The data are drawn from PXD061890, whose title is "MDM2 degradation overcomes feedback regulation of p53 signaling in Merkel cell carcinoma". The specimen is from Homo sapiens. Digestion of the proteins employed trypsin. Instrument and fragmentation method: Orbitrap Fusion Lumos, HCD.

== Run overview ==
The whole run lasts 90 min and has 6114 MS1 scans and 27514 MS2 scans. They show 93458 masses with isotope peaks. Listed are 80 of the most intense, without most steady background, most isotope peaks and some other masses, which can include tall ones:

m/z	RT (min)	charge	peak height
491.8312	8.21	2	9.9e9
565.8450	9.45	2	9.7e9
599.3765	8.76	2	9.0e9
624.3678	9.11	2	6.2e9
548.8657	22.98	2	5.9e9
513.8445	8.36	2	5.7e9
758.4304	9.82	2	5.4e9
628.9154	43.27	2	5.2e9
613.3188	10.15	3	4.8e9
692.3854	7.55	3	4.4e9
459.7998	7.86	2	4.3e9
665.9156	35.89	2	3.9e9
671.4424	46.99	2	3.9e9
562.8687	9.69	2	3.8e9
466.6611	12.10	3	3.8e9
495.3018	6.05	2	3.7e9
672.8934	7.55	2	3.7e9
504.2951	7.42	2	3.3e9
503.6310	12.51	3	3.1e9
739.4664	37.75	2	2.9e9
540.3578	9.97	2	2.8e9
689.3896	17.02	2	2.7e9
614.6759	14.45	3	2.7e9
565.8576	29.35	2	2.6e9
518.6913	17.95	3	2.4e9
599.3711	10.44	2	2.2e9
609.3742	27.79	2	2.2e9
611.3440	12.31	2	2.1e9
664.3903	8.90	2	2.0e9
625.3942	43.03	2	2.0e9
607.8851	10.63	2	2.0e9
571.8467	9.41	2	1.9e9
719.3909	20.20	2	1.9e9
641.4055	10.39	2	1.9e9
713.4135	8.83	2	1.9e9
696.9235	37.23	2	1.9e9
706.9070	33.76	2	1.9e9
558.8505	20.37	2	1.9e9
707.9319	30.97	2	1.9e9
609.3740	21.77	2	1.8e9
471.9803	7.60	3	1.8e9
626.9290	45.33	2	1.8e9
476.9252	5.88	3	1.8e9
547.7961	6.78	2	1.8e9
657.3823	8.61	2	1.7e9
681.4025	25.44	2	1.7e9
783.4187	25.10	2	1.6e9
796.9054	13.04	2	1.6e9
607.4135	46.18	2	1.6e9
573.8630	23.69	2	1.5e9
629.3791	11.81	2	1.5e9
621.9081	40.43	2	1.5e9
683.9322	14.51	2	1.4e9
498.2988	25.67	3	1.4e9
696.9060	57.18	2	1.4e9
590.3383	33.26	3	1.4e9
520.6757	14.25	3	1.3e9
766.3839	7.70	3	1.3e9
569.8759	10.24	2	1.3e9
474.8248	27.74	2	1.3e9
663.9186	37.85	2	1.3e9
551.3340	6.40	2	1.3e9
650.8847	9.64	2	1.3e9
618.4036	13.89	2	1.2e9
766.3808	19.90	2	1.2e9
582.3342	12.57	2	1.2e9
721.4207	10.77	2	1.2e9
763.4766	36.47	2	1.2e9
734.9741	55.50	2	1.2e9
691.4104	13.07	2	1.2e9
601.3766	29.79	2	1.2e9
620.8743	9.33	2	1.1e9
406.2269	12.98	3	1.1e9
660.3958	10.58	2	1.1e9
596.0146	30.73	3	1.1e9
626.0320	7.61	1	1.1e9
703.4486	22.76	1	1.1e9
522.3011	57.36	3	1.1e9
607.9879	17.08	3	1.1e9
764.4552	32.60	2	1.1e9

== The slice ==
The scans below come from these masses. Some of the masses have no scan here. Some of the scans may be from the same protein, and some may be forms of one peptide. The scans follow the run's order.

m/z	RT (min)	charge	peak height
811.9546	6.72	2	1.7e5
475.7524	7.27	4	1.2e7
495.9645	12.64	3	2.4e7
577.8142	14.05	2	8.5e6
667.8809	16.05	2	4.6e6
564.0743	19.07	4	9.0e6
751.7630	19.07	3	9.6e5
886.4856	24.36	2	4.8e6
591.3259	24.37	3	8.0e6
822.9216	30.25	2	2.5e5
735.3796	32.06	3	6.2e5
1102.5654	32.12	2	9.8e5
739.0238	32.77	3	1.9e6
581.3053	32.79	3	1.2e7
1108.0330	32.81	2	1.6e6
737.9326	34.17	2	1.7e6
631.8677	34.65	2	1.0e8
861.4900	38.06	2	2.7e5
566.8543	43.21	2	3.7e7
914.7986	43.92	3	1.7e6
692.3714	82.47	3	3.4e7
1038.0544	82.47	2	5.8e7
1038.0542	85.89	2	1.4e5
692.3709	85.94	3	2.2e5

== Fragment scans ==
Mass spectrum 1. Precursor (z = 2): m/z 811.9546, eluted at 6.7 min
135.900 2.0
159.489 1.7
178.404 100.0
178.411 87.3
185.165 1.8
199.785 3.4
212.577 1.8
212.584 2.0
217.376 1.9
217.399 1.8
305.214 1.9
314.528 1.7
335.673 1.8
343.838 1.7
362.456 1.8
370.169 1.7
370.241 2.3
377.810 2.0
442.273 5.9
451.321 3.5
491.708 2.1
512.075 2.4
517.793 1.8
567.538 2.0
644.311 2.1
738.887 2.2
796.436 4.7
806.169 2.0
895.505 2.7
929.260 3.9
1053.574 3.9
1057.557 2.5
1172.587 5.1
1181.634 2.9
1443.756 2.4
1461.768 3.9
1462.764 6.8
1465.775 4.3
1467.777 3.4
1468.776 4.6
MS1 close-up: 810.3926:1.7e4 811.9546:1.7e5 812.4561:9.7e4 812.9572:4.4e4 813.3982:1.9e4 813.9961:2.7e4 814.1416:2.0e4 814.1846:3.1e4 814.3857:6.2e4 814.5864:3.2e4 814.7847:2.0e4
Peptide: (+304.21)-HQGTVTEDK(+304.21)
Conf.: highly likely, 90%
From: SWI/SNF complex subunit SMARCC2 (SMARCC2, Q8TAQ2)
Fragment annotation: 442.273 (b1+), 1172.587 (b8+), 796.436 (y4+), 1053.574 (y7+), 451.321 (y1+), 1181.634 (y8+), 895.505 (y5+), 1057.557 (b7+), 305.214 (tag ion)

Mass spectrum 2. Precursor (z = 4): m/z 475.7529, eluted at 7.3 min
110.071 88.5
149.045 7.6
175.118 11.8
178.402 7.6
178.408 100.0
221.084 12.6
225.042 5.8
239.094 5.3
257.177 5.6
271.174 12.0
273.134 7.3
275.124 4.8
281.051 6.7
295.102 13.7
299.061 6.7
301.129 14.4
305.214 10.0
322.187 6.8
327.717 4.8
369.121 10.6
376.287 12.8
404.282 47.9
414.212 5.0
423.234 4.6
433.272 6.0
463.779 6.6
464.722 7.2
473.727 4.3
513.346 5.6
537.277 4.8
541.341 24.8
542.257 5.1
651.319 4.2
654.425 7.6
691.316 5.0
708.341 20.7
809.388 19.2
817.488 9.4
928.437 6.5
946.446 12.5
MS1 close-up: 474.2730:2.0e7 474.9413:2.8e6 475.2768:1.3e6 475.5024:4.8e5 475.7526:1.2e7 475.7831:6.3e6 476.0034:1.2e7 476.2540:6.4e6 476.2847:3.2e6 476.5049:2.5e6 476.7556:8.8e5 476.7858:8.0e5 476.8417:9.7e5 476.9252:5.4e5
Peptide: (+304.21)-VHIYHHTGNNTFR
Conf.: almost certain, 99%
From: Protein enabled homolog (ENAH, Q8N8S7)
Fragment annotation: 110.071 (immonium H), 404.282 (b1+), 541.341 (b2+), 708.341 (y6+), 809.388 (y7+), 301.129 (int YH), 376.287 (a1+), 946.446 (y8+), 271.174 (b2++), 175.118 (y1+), 305.214 (tag ion), 817.488 (b4+), 654.425 (b3+), 273.134 (int YH-CO), 464.722 (y8-H2O++), 322.187 (y2+), 928.437 (y8-H2O+), 513.346 (a2+), 542.257 (y9++), 691.316 (y6-NH3+), 414.212 (int HIY), 275.124 (int HH), 327.717 (b3++), 537.277 (y4+), 423.234 (y3+), 473.727 (y8++), 651.319 (y5+)

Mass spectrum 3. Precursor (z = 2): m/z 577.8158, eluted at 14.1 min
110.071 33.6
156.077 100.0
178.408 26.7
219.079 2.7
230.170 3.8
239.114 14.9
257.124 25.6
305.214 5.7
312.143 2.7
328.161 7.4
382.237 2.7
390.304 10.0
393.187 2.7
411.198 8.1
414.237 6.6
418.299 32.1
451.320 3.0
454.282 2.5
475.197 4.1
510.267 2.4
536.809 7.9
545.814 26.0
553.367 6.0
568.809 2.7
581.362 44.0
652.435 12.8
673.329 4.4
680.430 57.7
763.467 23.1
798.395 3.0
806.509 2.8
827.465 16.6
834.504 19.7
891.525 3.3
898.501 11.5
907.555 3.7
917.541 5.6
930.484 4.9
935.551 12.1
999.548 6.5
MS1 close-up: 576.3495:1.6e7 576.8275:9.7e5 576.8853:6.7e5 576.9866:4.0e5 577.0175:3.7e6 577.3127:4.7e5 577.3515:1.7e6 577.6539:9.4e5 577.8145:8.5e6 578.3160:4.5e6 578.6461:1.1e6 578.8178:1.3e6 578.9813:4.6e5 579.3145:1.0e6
Peptide: (+304.21)-IYVM(+15.99)ATH
Conf.: almost certain, 99%
From: Phosphoribosyl pyrophosphate synthase-associated protein 1 (PRPSAP1, Q14558)
Fragment annotation: 156.077 (y1+), 680.430 (b3+), 581.362 (b2+), 110.071 (immonium H), 418.299 (b1+), 545.814 (prec-CH4SO++), 257.124 (y2+), 763.467 (b4-CH4SO+), 834.504 (b5-CH4SO+), 827.465 (b4+), 239.114 (y2-H2O+), 652.435 (a3+), 935.551 (b6-CH4SO+), 898.501 (b5+), 390.304 (a1+), 411.198 (y4-CH4SO+), 328.161 (y3+), 999.548 (b6+), 553.367 (a2+), 305.214 (tag ion), 673.329 (y6-CH4SO+), 475.197 (y4+), 568.809 (prec-H2O++), 219.079 (int M(+15.99)A), 510.267 (y5-CH4SO+)

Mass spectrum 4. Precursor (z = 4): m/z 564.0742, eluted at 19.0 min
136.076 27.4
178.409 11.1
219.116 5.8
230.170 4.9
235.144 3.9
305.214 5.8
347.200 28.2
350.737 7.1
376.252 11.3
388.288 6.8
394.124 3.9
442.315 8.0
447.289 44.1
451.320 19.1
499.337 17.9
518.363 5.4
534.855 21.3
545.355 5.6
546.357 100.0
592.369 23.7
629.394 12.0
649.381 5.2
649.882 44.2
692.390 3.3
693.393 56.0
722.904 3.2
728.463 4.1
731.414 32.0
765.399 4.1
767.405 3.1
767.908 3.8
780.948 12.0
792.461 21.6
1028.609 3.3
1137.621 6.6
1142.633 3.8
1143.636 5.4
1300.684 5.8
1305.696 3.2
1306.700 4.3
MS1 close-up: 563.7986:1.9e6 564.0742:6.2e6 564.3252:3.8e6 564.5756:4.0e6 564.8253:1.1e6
Peptide: (+304.21)-AAVM(+15.99)VYDDANK(+304.21)K(+304.21)
Conf.: almost certain, 99%
From: Protein enabled homolog (ENAH, Q8N8S7)
Fragment annotation: 546.357 (b3+), 693.393 (b4+), 649.882 (y6++), 447.289 (b2+), 731.414 (y7++), 136.076 (immonium Y), 592.369 (y5++), 792.461 (b5+), 534.855 (y4++), 451.320 (y1+), 499.337 (y3++), 629.394 (b4-CH4SO+), 780.948 (y8++), 376.252 (b1+), 442.315 (y2++), 305.214 (tag ion), 518.363 (a3+), 728.463 (b5-CH4SO+), 394.124 (int YDD), 722.904 (y7-NH3++)

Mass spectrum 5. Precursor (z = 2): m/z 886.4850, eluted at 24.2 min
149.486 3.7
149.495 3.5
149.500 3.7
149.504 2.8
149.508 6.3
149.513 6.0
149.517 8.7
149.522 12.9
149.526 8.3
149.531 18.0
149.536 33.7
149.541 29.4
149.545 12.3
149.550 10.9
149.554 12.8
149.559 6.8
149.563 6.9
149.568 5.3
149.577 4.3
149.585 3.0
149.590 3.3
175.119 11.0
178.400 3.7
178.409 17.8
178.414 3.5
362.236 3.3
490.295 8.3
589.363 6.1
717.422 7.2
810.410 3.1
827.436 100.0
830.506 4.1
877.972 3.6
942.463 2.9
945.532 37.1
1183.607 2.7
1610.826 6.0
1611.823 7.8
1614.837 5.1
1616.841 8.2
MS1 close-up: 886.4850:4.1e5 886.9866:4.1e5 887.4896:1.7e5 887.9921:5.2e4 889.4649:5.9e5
Peptide: (+304.21)-GQVQLDPQALQDR
Conf.: almost certain, 99%
From: Breakpoint cluster region protein (BCR, P11274)
Fragment annotation: 827.436 (y7+), 945.532 (b6+), 175.119 (y1+), 490.295 (b2+), 717.422 (b4+), 589.363 (b3+), 830.506 (b5+), 877.972 (prec-NH3++), 362.236 (b1+), 810.410 (y7-NH3+), 942.463 (y8+), 1183.607 (y10+)

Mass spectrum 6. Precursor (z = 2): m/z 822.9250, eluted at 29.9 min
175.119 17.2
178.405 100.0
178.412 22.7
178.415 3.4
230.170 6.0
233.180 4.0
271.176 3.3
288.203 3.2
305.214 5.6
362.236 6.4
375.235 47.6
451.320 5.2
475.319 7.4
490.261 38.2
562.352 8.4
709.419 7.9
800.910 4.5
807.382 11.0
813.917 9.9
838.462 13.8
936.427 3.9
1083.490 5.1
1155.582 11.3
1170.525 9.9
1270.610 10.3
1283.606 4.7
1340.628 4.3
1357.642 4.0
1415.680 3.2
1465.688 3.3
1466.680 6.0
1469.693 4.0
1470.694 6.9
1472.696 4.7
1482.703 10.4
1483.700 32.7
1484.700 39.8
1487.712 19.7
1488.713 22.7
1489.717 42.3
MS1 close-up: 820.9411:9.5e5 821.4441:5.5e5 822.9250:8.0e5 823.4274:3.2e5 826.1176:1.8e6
Peptide: (+304.21)-GLSFETTDDSLR
Conf.: almost certain, 99%
From: Heterogeneous nuclear ribonucleoprotein A3 (HNRNPA3, P51991)
Fragment annotation: 375.235 (y3+), 490.261 (y4+), 175.119 (y1+), 838.462 (b5+), 1155.582 (b8+), 807.382 (y7+), 1270.610 (b9+), 813.917 (prec-H2O++), 1170.525 (y10+), 562.352 (b3+), 709.419 (b4+), 475.319 (b2+), 362.236 (b1+), 305.214 (tag ion), 1083.490 (y9+), 1283.606 (y11+), 1357.642 (b10+), 936.427 (y8+), 271.176 (y2-NH3+), 288.203 (y2+)

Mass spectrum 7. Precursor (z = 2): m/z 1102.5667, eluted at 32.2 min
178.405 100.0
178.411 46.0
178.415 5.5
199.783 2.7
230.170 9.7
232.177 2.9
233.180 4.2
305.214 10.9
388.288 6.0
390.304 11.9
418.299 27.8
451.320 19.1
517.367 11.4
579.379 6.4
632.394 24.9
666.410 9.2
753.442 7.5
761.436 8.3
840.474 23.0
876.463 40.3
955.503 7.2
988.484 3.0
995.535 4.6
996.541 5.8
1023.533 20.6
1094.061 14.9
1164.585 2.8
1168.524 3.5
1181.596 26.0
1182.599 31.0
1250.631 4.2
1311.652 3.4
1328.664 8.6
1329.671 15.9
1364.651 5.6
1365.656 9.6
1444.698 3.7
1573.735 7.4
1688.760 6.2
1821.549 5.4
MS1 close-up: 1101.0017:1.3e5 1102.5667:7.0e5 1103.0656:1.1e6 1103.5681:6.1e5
Peptide: (+304.21)-LVDEDFPEDSSSQK(+304.21)
Conf.: almost certain, 99%
From: RAB7A-interacting MON1-CCZ1 complex subunit 1 (RIMOC1, A6NDU8)
Fragment annotation: 876.463 (b5+), 1182.599 (y8+ M+1), 418.299 (b1+), 1181.596 (y8+), 632.394 (b3+), 840.474 (y5+), 1023.533 (b6+), 451.320 (y1+), 390.304 (a1+), 517.367 (b2+), 305.214 (tag ion), 666.410 (y3+), 1328.664 (y9+), 761.436 (b4+), 753.442 (y4+), 955.503 (y6+), 579.379 (y2+), 996.541 (a6+ M+1), 1364.651 (b9+), 995.535 (a6+)

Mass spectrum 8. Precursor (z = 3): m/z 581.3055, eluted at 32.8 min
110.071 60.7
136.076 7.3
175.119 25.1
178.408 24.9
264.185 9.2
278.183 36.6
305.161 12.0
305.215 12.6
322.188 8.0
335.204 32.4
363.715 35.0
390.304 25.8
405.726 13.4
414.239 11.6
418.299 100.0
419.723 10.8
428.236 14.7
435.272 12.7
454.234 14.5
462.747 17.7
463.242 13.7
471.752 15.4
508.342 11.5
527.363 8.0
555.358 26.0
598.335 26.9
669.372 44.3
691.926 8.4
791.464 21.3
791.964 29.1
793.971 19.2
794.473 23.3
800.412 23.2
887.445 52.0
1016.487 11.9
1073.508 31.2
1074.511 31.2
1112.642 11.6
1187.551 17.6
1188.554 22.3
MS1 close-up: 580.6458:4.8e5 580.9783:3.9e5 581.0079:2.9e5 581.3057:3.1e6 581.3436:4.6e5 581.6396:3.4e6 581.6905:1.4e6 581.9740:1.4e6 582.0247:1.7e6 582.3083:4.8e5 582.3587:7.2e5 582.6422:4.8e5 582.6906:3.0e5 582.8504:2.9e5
Peptide: (+304.21)-IHNGESMAYLFR
Conf.: almost certain, 99%
From: Phosphoribosyl pyrophosphate synthase-associated protein 1 (PRPSAP1, Q14558)
Fragment annotation: 418.299 (b1+), 110.071 (immonium H), 887.445 (y7+), 669.372 (y5+), 278.183 (b2++), 363.715 (b4++), 335.204 (b3++), 1074.511 (y9+ M+1), 1073.508 (y9+), 598.335 (y4+), 555.358 (b2+), 390.304 (a1+), 175.119 (y1+), 800.412 (y6+), 1188.554 (y10+ M+1), 462.747 (b6-H2O++), 1187.551 (y10+), 471.752 (b6++), 428.236 (b5++), 463.242 (b6-NH3++), 435.272 (y3+), 305.215 (tag ion), 305.161 (y2-NH3+), 1016.487 (y8+), 419.723 (b5-NH3++), 322.188 (y2+), 527.363 (a2+), 136.076 (immonium Y)

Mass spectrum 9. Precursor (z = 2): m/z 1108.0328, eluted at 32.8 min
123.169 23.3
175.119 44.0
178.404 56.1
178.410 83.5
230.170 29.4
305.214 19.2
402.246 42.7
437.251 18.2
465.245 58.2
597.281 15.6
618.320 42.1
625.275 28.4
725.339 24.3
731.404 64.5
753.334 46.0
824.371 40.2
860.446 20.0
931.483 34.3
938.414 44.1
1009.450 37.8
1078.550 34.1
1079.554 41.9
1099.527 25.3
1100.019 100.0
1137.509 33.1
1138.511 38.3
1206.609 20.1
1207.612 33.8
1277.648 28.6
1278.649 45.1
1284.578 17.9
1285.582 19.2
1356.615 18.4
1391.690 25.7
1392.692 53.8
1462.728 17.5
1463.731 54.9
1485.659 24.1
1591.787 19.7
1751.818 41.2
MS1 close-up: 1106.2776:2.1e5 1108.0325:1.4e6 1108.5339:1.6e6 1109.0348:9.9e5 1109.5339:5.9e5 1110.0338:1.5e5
Peptide: (+304.21)-C(+57.02)C(+57.02)QANAQFAEISENLR
Conf.: almost certain, 99%
From: Breakpoint cluster region protein (BCR, P11274)
Fragment annotation: 731.404 (y6+), 465.245 (b1+), 753.334 (b3+), 938.414 (b5+), 175.119 (y1+), 402.246 (y3+), 618.320 (y5+), 1079.554 (y9+ M+1), 824.371 (b4+), 1138.511 (b7+ M+1), 1009.450 (b6+), 931.483 (y8+), 1078.550 (y9+), 1137.509 (b7+), 1277.648 (y11+), 625.275 (b2+), 1391.690 (y12+), 1099.527 (prec-NH3++), 725.339 (a3+), 1206.609 (y10+), 860.446 (y7+), 305.214 (tag ion), 1285.582 (b8+ M+1), 437.251 (a1+), 1284.578 (b8+), 1462.728 (y13+), 597.281 (a2+)

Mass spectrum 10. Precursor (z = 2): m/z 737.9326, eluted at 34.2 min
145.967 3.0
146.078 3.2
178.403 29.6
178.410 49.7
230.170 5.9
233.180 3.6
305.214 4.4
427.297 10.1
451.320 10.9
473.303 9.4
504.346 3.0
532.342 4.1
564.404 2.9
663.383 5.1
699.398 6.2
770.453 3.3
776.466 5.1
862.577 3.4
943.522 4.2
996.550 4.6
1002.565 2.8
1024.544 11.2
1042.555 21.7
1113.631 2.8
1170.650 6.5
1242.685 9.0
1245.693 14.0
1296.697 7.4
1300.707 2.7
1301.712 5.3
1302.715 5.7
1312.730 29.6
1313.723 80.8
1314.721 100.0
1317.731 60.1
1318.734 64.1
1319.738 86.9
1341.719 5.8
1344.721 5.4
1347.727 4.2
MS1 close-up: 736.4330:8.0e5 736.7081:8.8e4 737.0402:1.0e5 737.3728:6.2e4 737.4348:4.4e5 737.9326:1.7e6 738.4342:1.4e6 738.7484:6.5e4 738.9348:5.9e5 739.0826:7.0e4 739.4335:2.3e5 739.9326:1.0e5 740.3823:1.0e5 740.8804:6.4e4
Peptide: (+304.21)-GGIMLPEK(+304.21) + a sodium ion in place of a proton (+21.982 Da) (site open)
Conf.: about even, 40%
Alternative assignments: something unlisted [about even, 60%]
From: 10 kDa heat shock protein, mitochondrial (HSPE1, P61604), if the peptide is right
Fragment annotation: 1024.544 (b7+), 451.320 (y1+), 699.398 (y3+), 776.466 (b5+), 663.383 (b4+), 996.550 (a7+), 305.214 (tag ion), 943.522 (y5+), 532.342 (b3+), 504.346 (a3+), 1113.631 (y7+)

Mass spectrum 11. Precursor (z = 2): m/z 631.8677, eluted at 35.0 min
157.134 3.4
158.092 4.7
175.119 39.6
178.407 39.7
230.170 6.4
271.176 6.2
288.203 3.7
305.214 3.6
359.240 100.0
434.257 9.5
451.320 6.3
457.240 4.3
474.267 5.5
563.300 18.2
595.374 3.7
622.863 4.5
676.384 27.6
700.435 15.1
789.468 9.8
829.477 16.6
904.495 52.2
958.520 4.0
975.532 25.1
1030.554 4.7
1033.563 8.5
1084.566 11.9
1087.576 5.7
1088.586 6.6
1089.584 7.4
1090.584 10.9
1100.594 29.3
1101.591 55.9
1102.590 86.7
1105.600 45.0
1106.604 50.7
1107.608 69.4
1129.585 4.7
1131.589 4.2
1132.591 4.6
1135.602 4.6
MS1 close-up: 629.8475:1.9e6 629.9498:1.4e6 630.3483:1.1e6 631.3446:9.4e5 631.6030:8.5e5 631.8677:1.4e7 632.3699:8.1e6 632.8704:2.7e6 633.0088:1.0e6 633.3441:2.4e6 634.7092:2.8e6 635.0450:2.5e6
Peptide: (+304.21)-EELIDAIR
Conf.: about even, 60%
Alternative assignments: (+304.21)-EEIIDAIR [about even, 40%]
From: Protein enabled homolog (ENAH, Q8N8S7) (or a close relative)
Fragment annotation for the leading candidate: 359.240 (y3+), 904.495 (b5+), 175.119 (y1+), 676.384 (b3+), 975.532 (b6+), 563.300 (b2+), 829.477 (y7+), 700.435 (y6+), 789.468 (b4+), 434.257 (b1+), 271.176 (y2-NH3+), 474.267 (y4+), 158.092 (y1-NH3+), 622.863 (prec-H2O++), 457.240 (y4-NH3+), 288.203 (y2+), 305.214 (tag ion)

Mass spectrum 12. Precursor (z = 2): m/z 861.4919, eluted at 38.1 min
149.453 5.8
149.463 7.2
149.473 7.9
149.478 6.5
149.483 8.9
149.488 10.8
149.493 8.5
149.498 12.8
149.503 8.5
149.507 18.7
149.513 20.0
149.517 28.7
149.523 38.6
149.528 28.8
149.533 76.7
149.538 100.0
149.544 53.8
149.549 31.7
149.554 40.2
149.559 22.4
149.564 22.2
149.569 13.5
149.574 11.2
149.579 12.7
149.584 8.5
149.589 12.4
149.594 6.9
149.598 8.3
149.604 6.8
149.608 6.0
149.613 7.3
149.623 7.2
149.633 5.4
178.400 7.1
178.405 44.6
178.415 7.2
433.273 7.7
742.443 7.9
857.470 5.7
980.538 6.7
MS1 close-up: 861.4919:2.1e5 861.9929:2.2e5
Peptide: (+304.21)-QVYGLN(+0.98)FGSK(+304.21)
Conf.: less likely, 30%
Alternative assignments: something unlisted [more likely than not, 70%]
From: Protein enabled homolog (ENAH, Q8N8S7), if the peptide is right
Fragment annotation: 742.443 (y4+), 433.273 (b1+), 980.538 (b6+), 857.470 (y5+)

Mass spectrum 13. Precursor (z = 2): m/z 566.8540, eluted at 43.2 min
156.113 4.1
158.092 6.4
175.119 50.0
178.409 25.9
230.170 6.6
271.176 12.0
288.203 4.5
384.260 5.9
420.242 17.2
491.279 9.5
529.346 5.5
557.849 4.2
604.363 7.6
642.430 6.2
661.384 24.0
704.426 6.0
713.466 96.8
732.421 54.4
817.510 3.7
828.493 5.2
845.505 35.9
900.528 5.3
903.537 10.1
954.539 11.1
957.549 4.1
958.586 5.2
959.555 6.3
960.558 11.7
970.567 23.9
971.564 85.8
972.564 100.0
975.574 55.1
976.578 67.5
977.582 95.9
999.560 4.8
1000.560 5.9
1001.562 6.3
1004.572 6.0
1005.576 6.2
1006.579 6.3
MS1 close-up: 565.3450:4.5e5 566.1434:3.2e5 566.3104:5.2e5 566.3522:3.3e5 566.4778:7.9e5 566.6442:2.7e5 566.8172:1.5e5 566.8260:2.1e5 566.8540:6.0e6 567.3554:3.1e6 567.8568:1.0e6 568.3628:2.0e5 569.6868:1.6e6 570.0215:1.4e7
Peptide: (+304.21)-DALGALLR
Conf.: almost certain, 99%
From: Vacuolar fusion protein MON1 homolog B (MON1B, Q7L1V2)
Fragment annotation: 713.466 (y7+), 732.421 (b5+), 175.119 (y1+), 845.505 (b6+), 661.384 (b4+), 420.242 (b1+), 271.176 (y2-NH3+), 491.279 (b2+), 604.363 (b3+), 158.092 (y1-NH3+), 642.430 (y6+), 704.426 (a5+), 384.260 (y3-NH3+), 529.346 (y5+), 958.586 (b7+), 288.203 (y2+), 557.849 (prec-H2O++), 817.510 (a6+)

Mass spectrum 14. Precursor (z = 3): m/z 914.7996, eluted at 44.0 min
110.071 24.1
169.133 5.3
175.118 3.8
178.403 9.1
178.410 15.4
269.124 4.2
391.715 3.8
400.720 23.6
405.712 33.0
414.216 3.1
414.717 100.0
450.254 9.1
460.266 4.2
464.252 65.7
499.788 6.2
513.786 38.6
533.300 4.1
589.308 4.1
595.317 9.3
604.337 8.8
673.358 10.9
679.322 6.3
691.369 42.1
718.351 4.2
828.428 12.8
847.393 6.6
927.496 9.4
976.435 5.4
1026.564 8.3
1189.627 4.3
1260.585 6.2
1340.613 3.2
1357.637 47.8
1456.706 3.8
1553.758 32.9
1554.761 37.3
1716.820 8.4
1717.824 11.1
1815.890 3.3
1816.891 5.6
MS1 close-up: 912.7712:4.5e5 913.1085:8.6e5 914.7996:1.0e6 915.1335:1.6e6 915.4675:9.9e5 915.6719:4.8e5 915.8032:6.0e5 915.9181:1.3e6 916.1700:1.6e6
Peptide: (+304.21)-NNASHVVYPVPGNLEEEEWVR
Conf.: almost certain, 99%
From: SWI/SNF complex subunit SMARCC2 (SMARCC2, Q8TAQ2)
Fragment annotation: 414.717 (b5++), 464.252 (b6++), 1357.637 (y11+), 691.369 (b4+), 513.786 (b7++), 1554.761 (y13+ M+1), 405.712 (b5-H2O++), 1553.758 (y13+), 110.071 (immonium H), 828.428 (b5+), 1717.824 (y14+ M+1), 673.358 (b4-H2O+), 927.496 (b6+), 595.317 (b8++), 604.337 (b3+), 1716.820 (y14+), 1026.564 (b7+), 847.393 (y6+), 679.322 (y11++), 1260.585 (y10+), 1816.891 (y15+ M+1), 976.435 (y7+), 1189.627 (b8+), 269.124 (int PGN), 460.266 (y3+), 718.351 (y5+), 533.300 (b2+), 589.308 (y4+), 175.118 (y1+), 1456.706 (y12+), 1815.890 (y15+), 1340.613 (y11-NH3+)

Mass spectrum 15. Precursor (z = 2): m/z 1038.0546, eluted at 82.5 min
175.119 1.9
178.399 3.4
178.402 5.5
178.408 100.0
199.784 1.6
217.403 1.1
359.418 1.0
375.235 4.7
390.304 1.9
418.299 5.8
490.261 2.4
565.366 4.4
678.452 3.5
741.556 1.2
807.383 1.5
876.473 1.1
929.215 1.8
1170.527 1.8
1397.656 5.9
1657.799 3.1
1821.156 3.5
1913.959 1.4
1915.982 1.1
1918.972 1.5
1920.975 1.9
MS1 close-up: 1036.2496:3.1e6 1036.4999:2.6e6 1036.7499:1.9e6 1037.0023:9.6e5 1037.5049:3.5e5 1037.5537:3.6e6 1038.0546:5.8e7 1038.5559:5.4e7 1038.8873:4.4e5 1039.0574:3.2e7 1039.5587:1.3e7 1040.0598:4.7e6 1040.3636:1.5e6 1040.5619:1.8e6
Relative to scan 6, the neutral mass is about 430.26 Da heavier. Recurring here: that scan's y1+, y3+, y4+, y7+ and y10+.
Peptide: (+304.21)-LFIGGLSFETTDDSLR
Conf.: almost certain, 99%
From: Heterogeneous nuclear ribonucleoprotein A3 (HNRNPA3, P51991)
Fragment annotation: 1397.656 (y13+), 418.299 (b1+), 375.235 (y3+), 565.366 (b2+), 678.452 (b3+), 1657.799 (y15+), 490.261 (y4+), 390.304 (a1+), 175.119 (y1+), 1170.527 (y10+), 807.383 (y7+)

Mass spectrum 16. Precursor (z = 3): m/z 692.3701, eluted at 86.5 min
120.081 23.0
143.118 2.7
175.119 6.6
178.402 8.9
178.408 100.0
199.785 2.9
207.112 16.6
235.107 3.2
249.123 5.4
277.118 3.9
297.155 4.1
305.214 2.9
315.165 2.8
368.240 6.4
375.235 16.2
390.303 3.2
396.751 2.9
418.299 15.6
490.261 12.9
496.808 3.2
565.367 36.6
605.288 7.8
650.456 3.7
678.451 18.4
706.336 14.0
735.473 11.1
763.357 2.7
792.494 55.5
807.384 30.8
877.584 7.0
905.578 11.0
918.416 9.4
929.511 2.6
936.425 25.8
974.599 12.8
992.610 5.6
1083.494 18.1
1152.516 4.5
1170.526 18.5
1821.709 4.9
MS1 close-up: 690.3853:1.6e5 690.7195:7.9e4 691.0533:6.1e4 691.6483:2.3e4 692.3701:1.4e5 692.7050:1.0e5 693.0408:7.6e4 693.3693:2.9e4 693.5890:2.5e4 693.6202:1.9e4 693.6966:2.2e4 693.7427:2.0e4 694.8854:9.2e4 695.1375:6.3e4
Same neutral mass as scan 15, at another charge, but 4 min later. Recurring here: that scan's b1+, b2+, b3+, y1+, y3+, y4+, y7+ and y10+.
Peptide: (+304.21)-LFIGGLSFETTDDSLR
Conf.: almost certain, 99%
From: Heterogeneous nuclear ribonucleoprotein A3 (HNRNPA3, P51991)
Fragment annotation: 792.494 (b5+), 565.367 (b2+), 807.384 (y7+), 936.425 (y8+), 120.081 (immonium F), 1170.526 (y10+), 678.451 (b3+), 1083.494 (y9+), 207.112 (int SF-CO), 375.235 (y3+), 418.299 (b1+), 706.336 (y6+), 490.261 (y4+), 974.599 (b7-H2O+), 735.473 (b4+), 905.578 (b6+), 918.416 (y8-H2O+), 605.288 (y5+), 877.584 (a6+), 175.119 (y1+), 992.610 (b7+), 249.123 (int FE-CO), 1152.516 (y10-H2O+), 277.118 (int FE), 650.456 (a3+), 235.107 (int SF), 390.303 (a1+), 305.214 (tag ion), 315.165 (int GGLS)

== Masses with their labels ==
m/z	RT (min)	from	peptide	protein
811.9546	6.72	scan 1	(+304.21)-HQGTVTEDK(+304.21)	SMARCC2
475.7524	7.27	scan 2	(+304.21)-VHIYHHTGNNTFR	ENAH
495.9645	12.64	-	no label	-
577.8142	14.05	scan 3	(+304.21)-IYVM(+15.99)ATH	PRPSAP1
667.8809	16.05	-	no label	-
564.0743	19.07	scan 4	(+304.21)-AAVM(+15.99)VYDDANK(+304.21)K(+304.21)	ENAH
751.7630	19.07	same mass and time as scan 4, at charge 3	(+304.21)-AAVM(+15.99)VYDDANK(+304.21)K(+304.21)	ENAH
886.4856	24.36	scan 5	(+304.21)-GQVQLDPQALQDR	BCR
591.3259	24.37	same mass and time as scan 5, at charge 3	(+304.21)-GQVQLDPQALQDR	BCR
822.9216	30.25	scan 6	(+304.21)-GLSFETTDDSLR	HNRNPA3
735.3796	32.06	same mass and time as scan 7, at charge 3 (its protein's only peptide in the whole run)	(+304.21)-LVDEDFPEDSSSQK(+304.21)	RIMOC1 (rests on one peptide)
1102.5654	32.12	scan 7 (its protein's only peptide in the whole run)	(+304.21)-LVDEDFPEDSSSQK(+304.21)	RIMOC1 (rests on one peptide)
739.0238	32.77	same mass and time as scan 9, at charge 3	(+304.21)-C(+57.02)C(+57.02)QANAQFAEISENLR	BCR
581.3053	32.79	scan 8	(+304.21)-IHNGESMAYLFR	PRPSAP1
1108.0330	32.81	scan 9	(+304.21)-C(+57.02)C(+57.02)QANAQFAEISENLR	BCR
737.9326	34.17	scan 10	(+304.21)-GGIMLPEK(+304.21), carrying a sodium ion in place of a proton (+21.982 Da) at an undetermined site (only a guess)	HSPE1, if the peptide is right
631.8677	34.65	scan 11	(+304.21)-EELIDAIR (I or L uncertain)	ENAH (or a close relative)
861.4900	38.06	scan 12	(+304.21)-QVYGLN(+0.98)FGSK(+304.21) (only a guess)	ENAH, if the peptide is right
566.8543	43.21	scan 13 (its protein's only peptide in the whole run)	(+304.21)-DALGALLR	MON1B (rests on one peptide)
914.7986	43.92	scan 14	(+304.21)-NNASHVVYPVPGNLEEEEWVR	SMARCC2
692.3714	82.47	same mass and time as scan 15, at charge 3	(+304.21)-LFIGGLSFETTDDSLR	HNRNPA3
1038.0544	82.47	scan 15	(+304.21)-LFIGGLSFETTDDSLR	HNRNPA3
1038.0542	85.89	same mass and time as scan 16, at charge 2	(+304.21)-LFIGGLSFETTDDSLR	HNRNPA3
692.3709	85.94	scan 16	(+304.21)-LFIGGLSFETTDDSLR	HNRNPA3

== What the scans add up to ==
- Scans 1 and 14: 2 peptides of SWI/SNF complex subunit SMARCC2 (SMARCC2, Q8TAQ2). These scans cover residues 163-192 of its 1214 residues.
- Scans 2, 4 and 11: 3 peptides of Protein enabled homolog (ENAH, Q8N8S7). These scans cover residues 11-22, 35-47 and 575-582 of its 591 residues. 1 of the peptides could also come from a close relative. Scan 12 may belong here too.
- Scans 3 and 8: 2 peptides of Phosphoribosyl pyrophosphate synthase-associated protein 1 (PRPSAP1, Q14558). These scans cover residues 280-286 and 339-350 of its 356 residues.
- Scans 5 and 9: 2 peptides of Breakpoint cluster region protein (BCR, P11274). These scans cover residues 608-623 and 1001-1013 of its 1271 residues.
- Scans 6, 15 and 16: 2 peptides of Heterogeneous nuclear ribonucleoprotein A3 (HNRNPA3, P51991). These scans cover residues 37-52 of its 378 residues.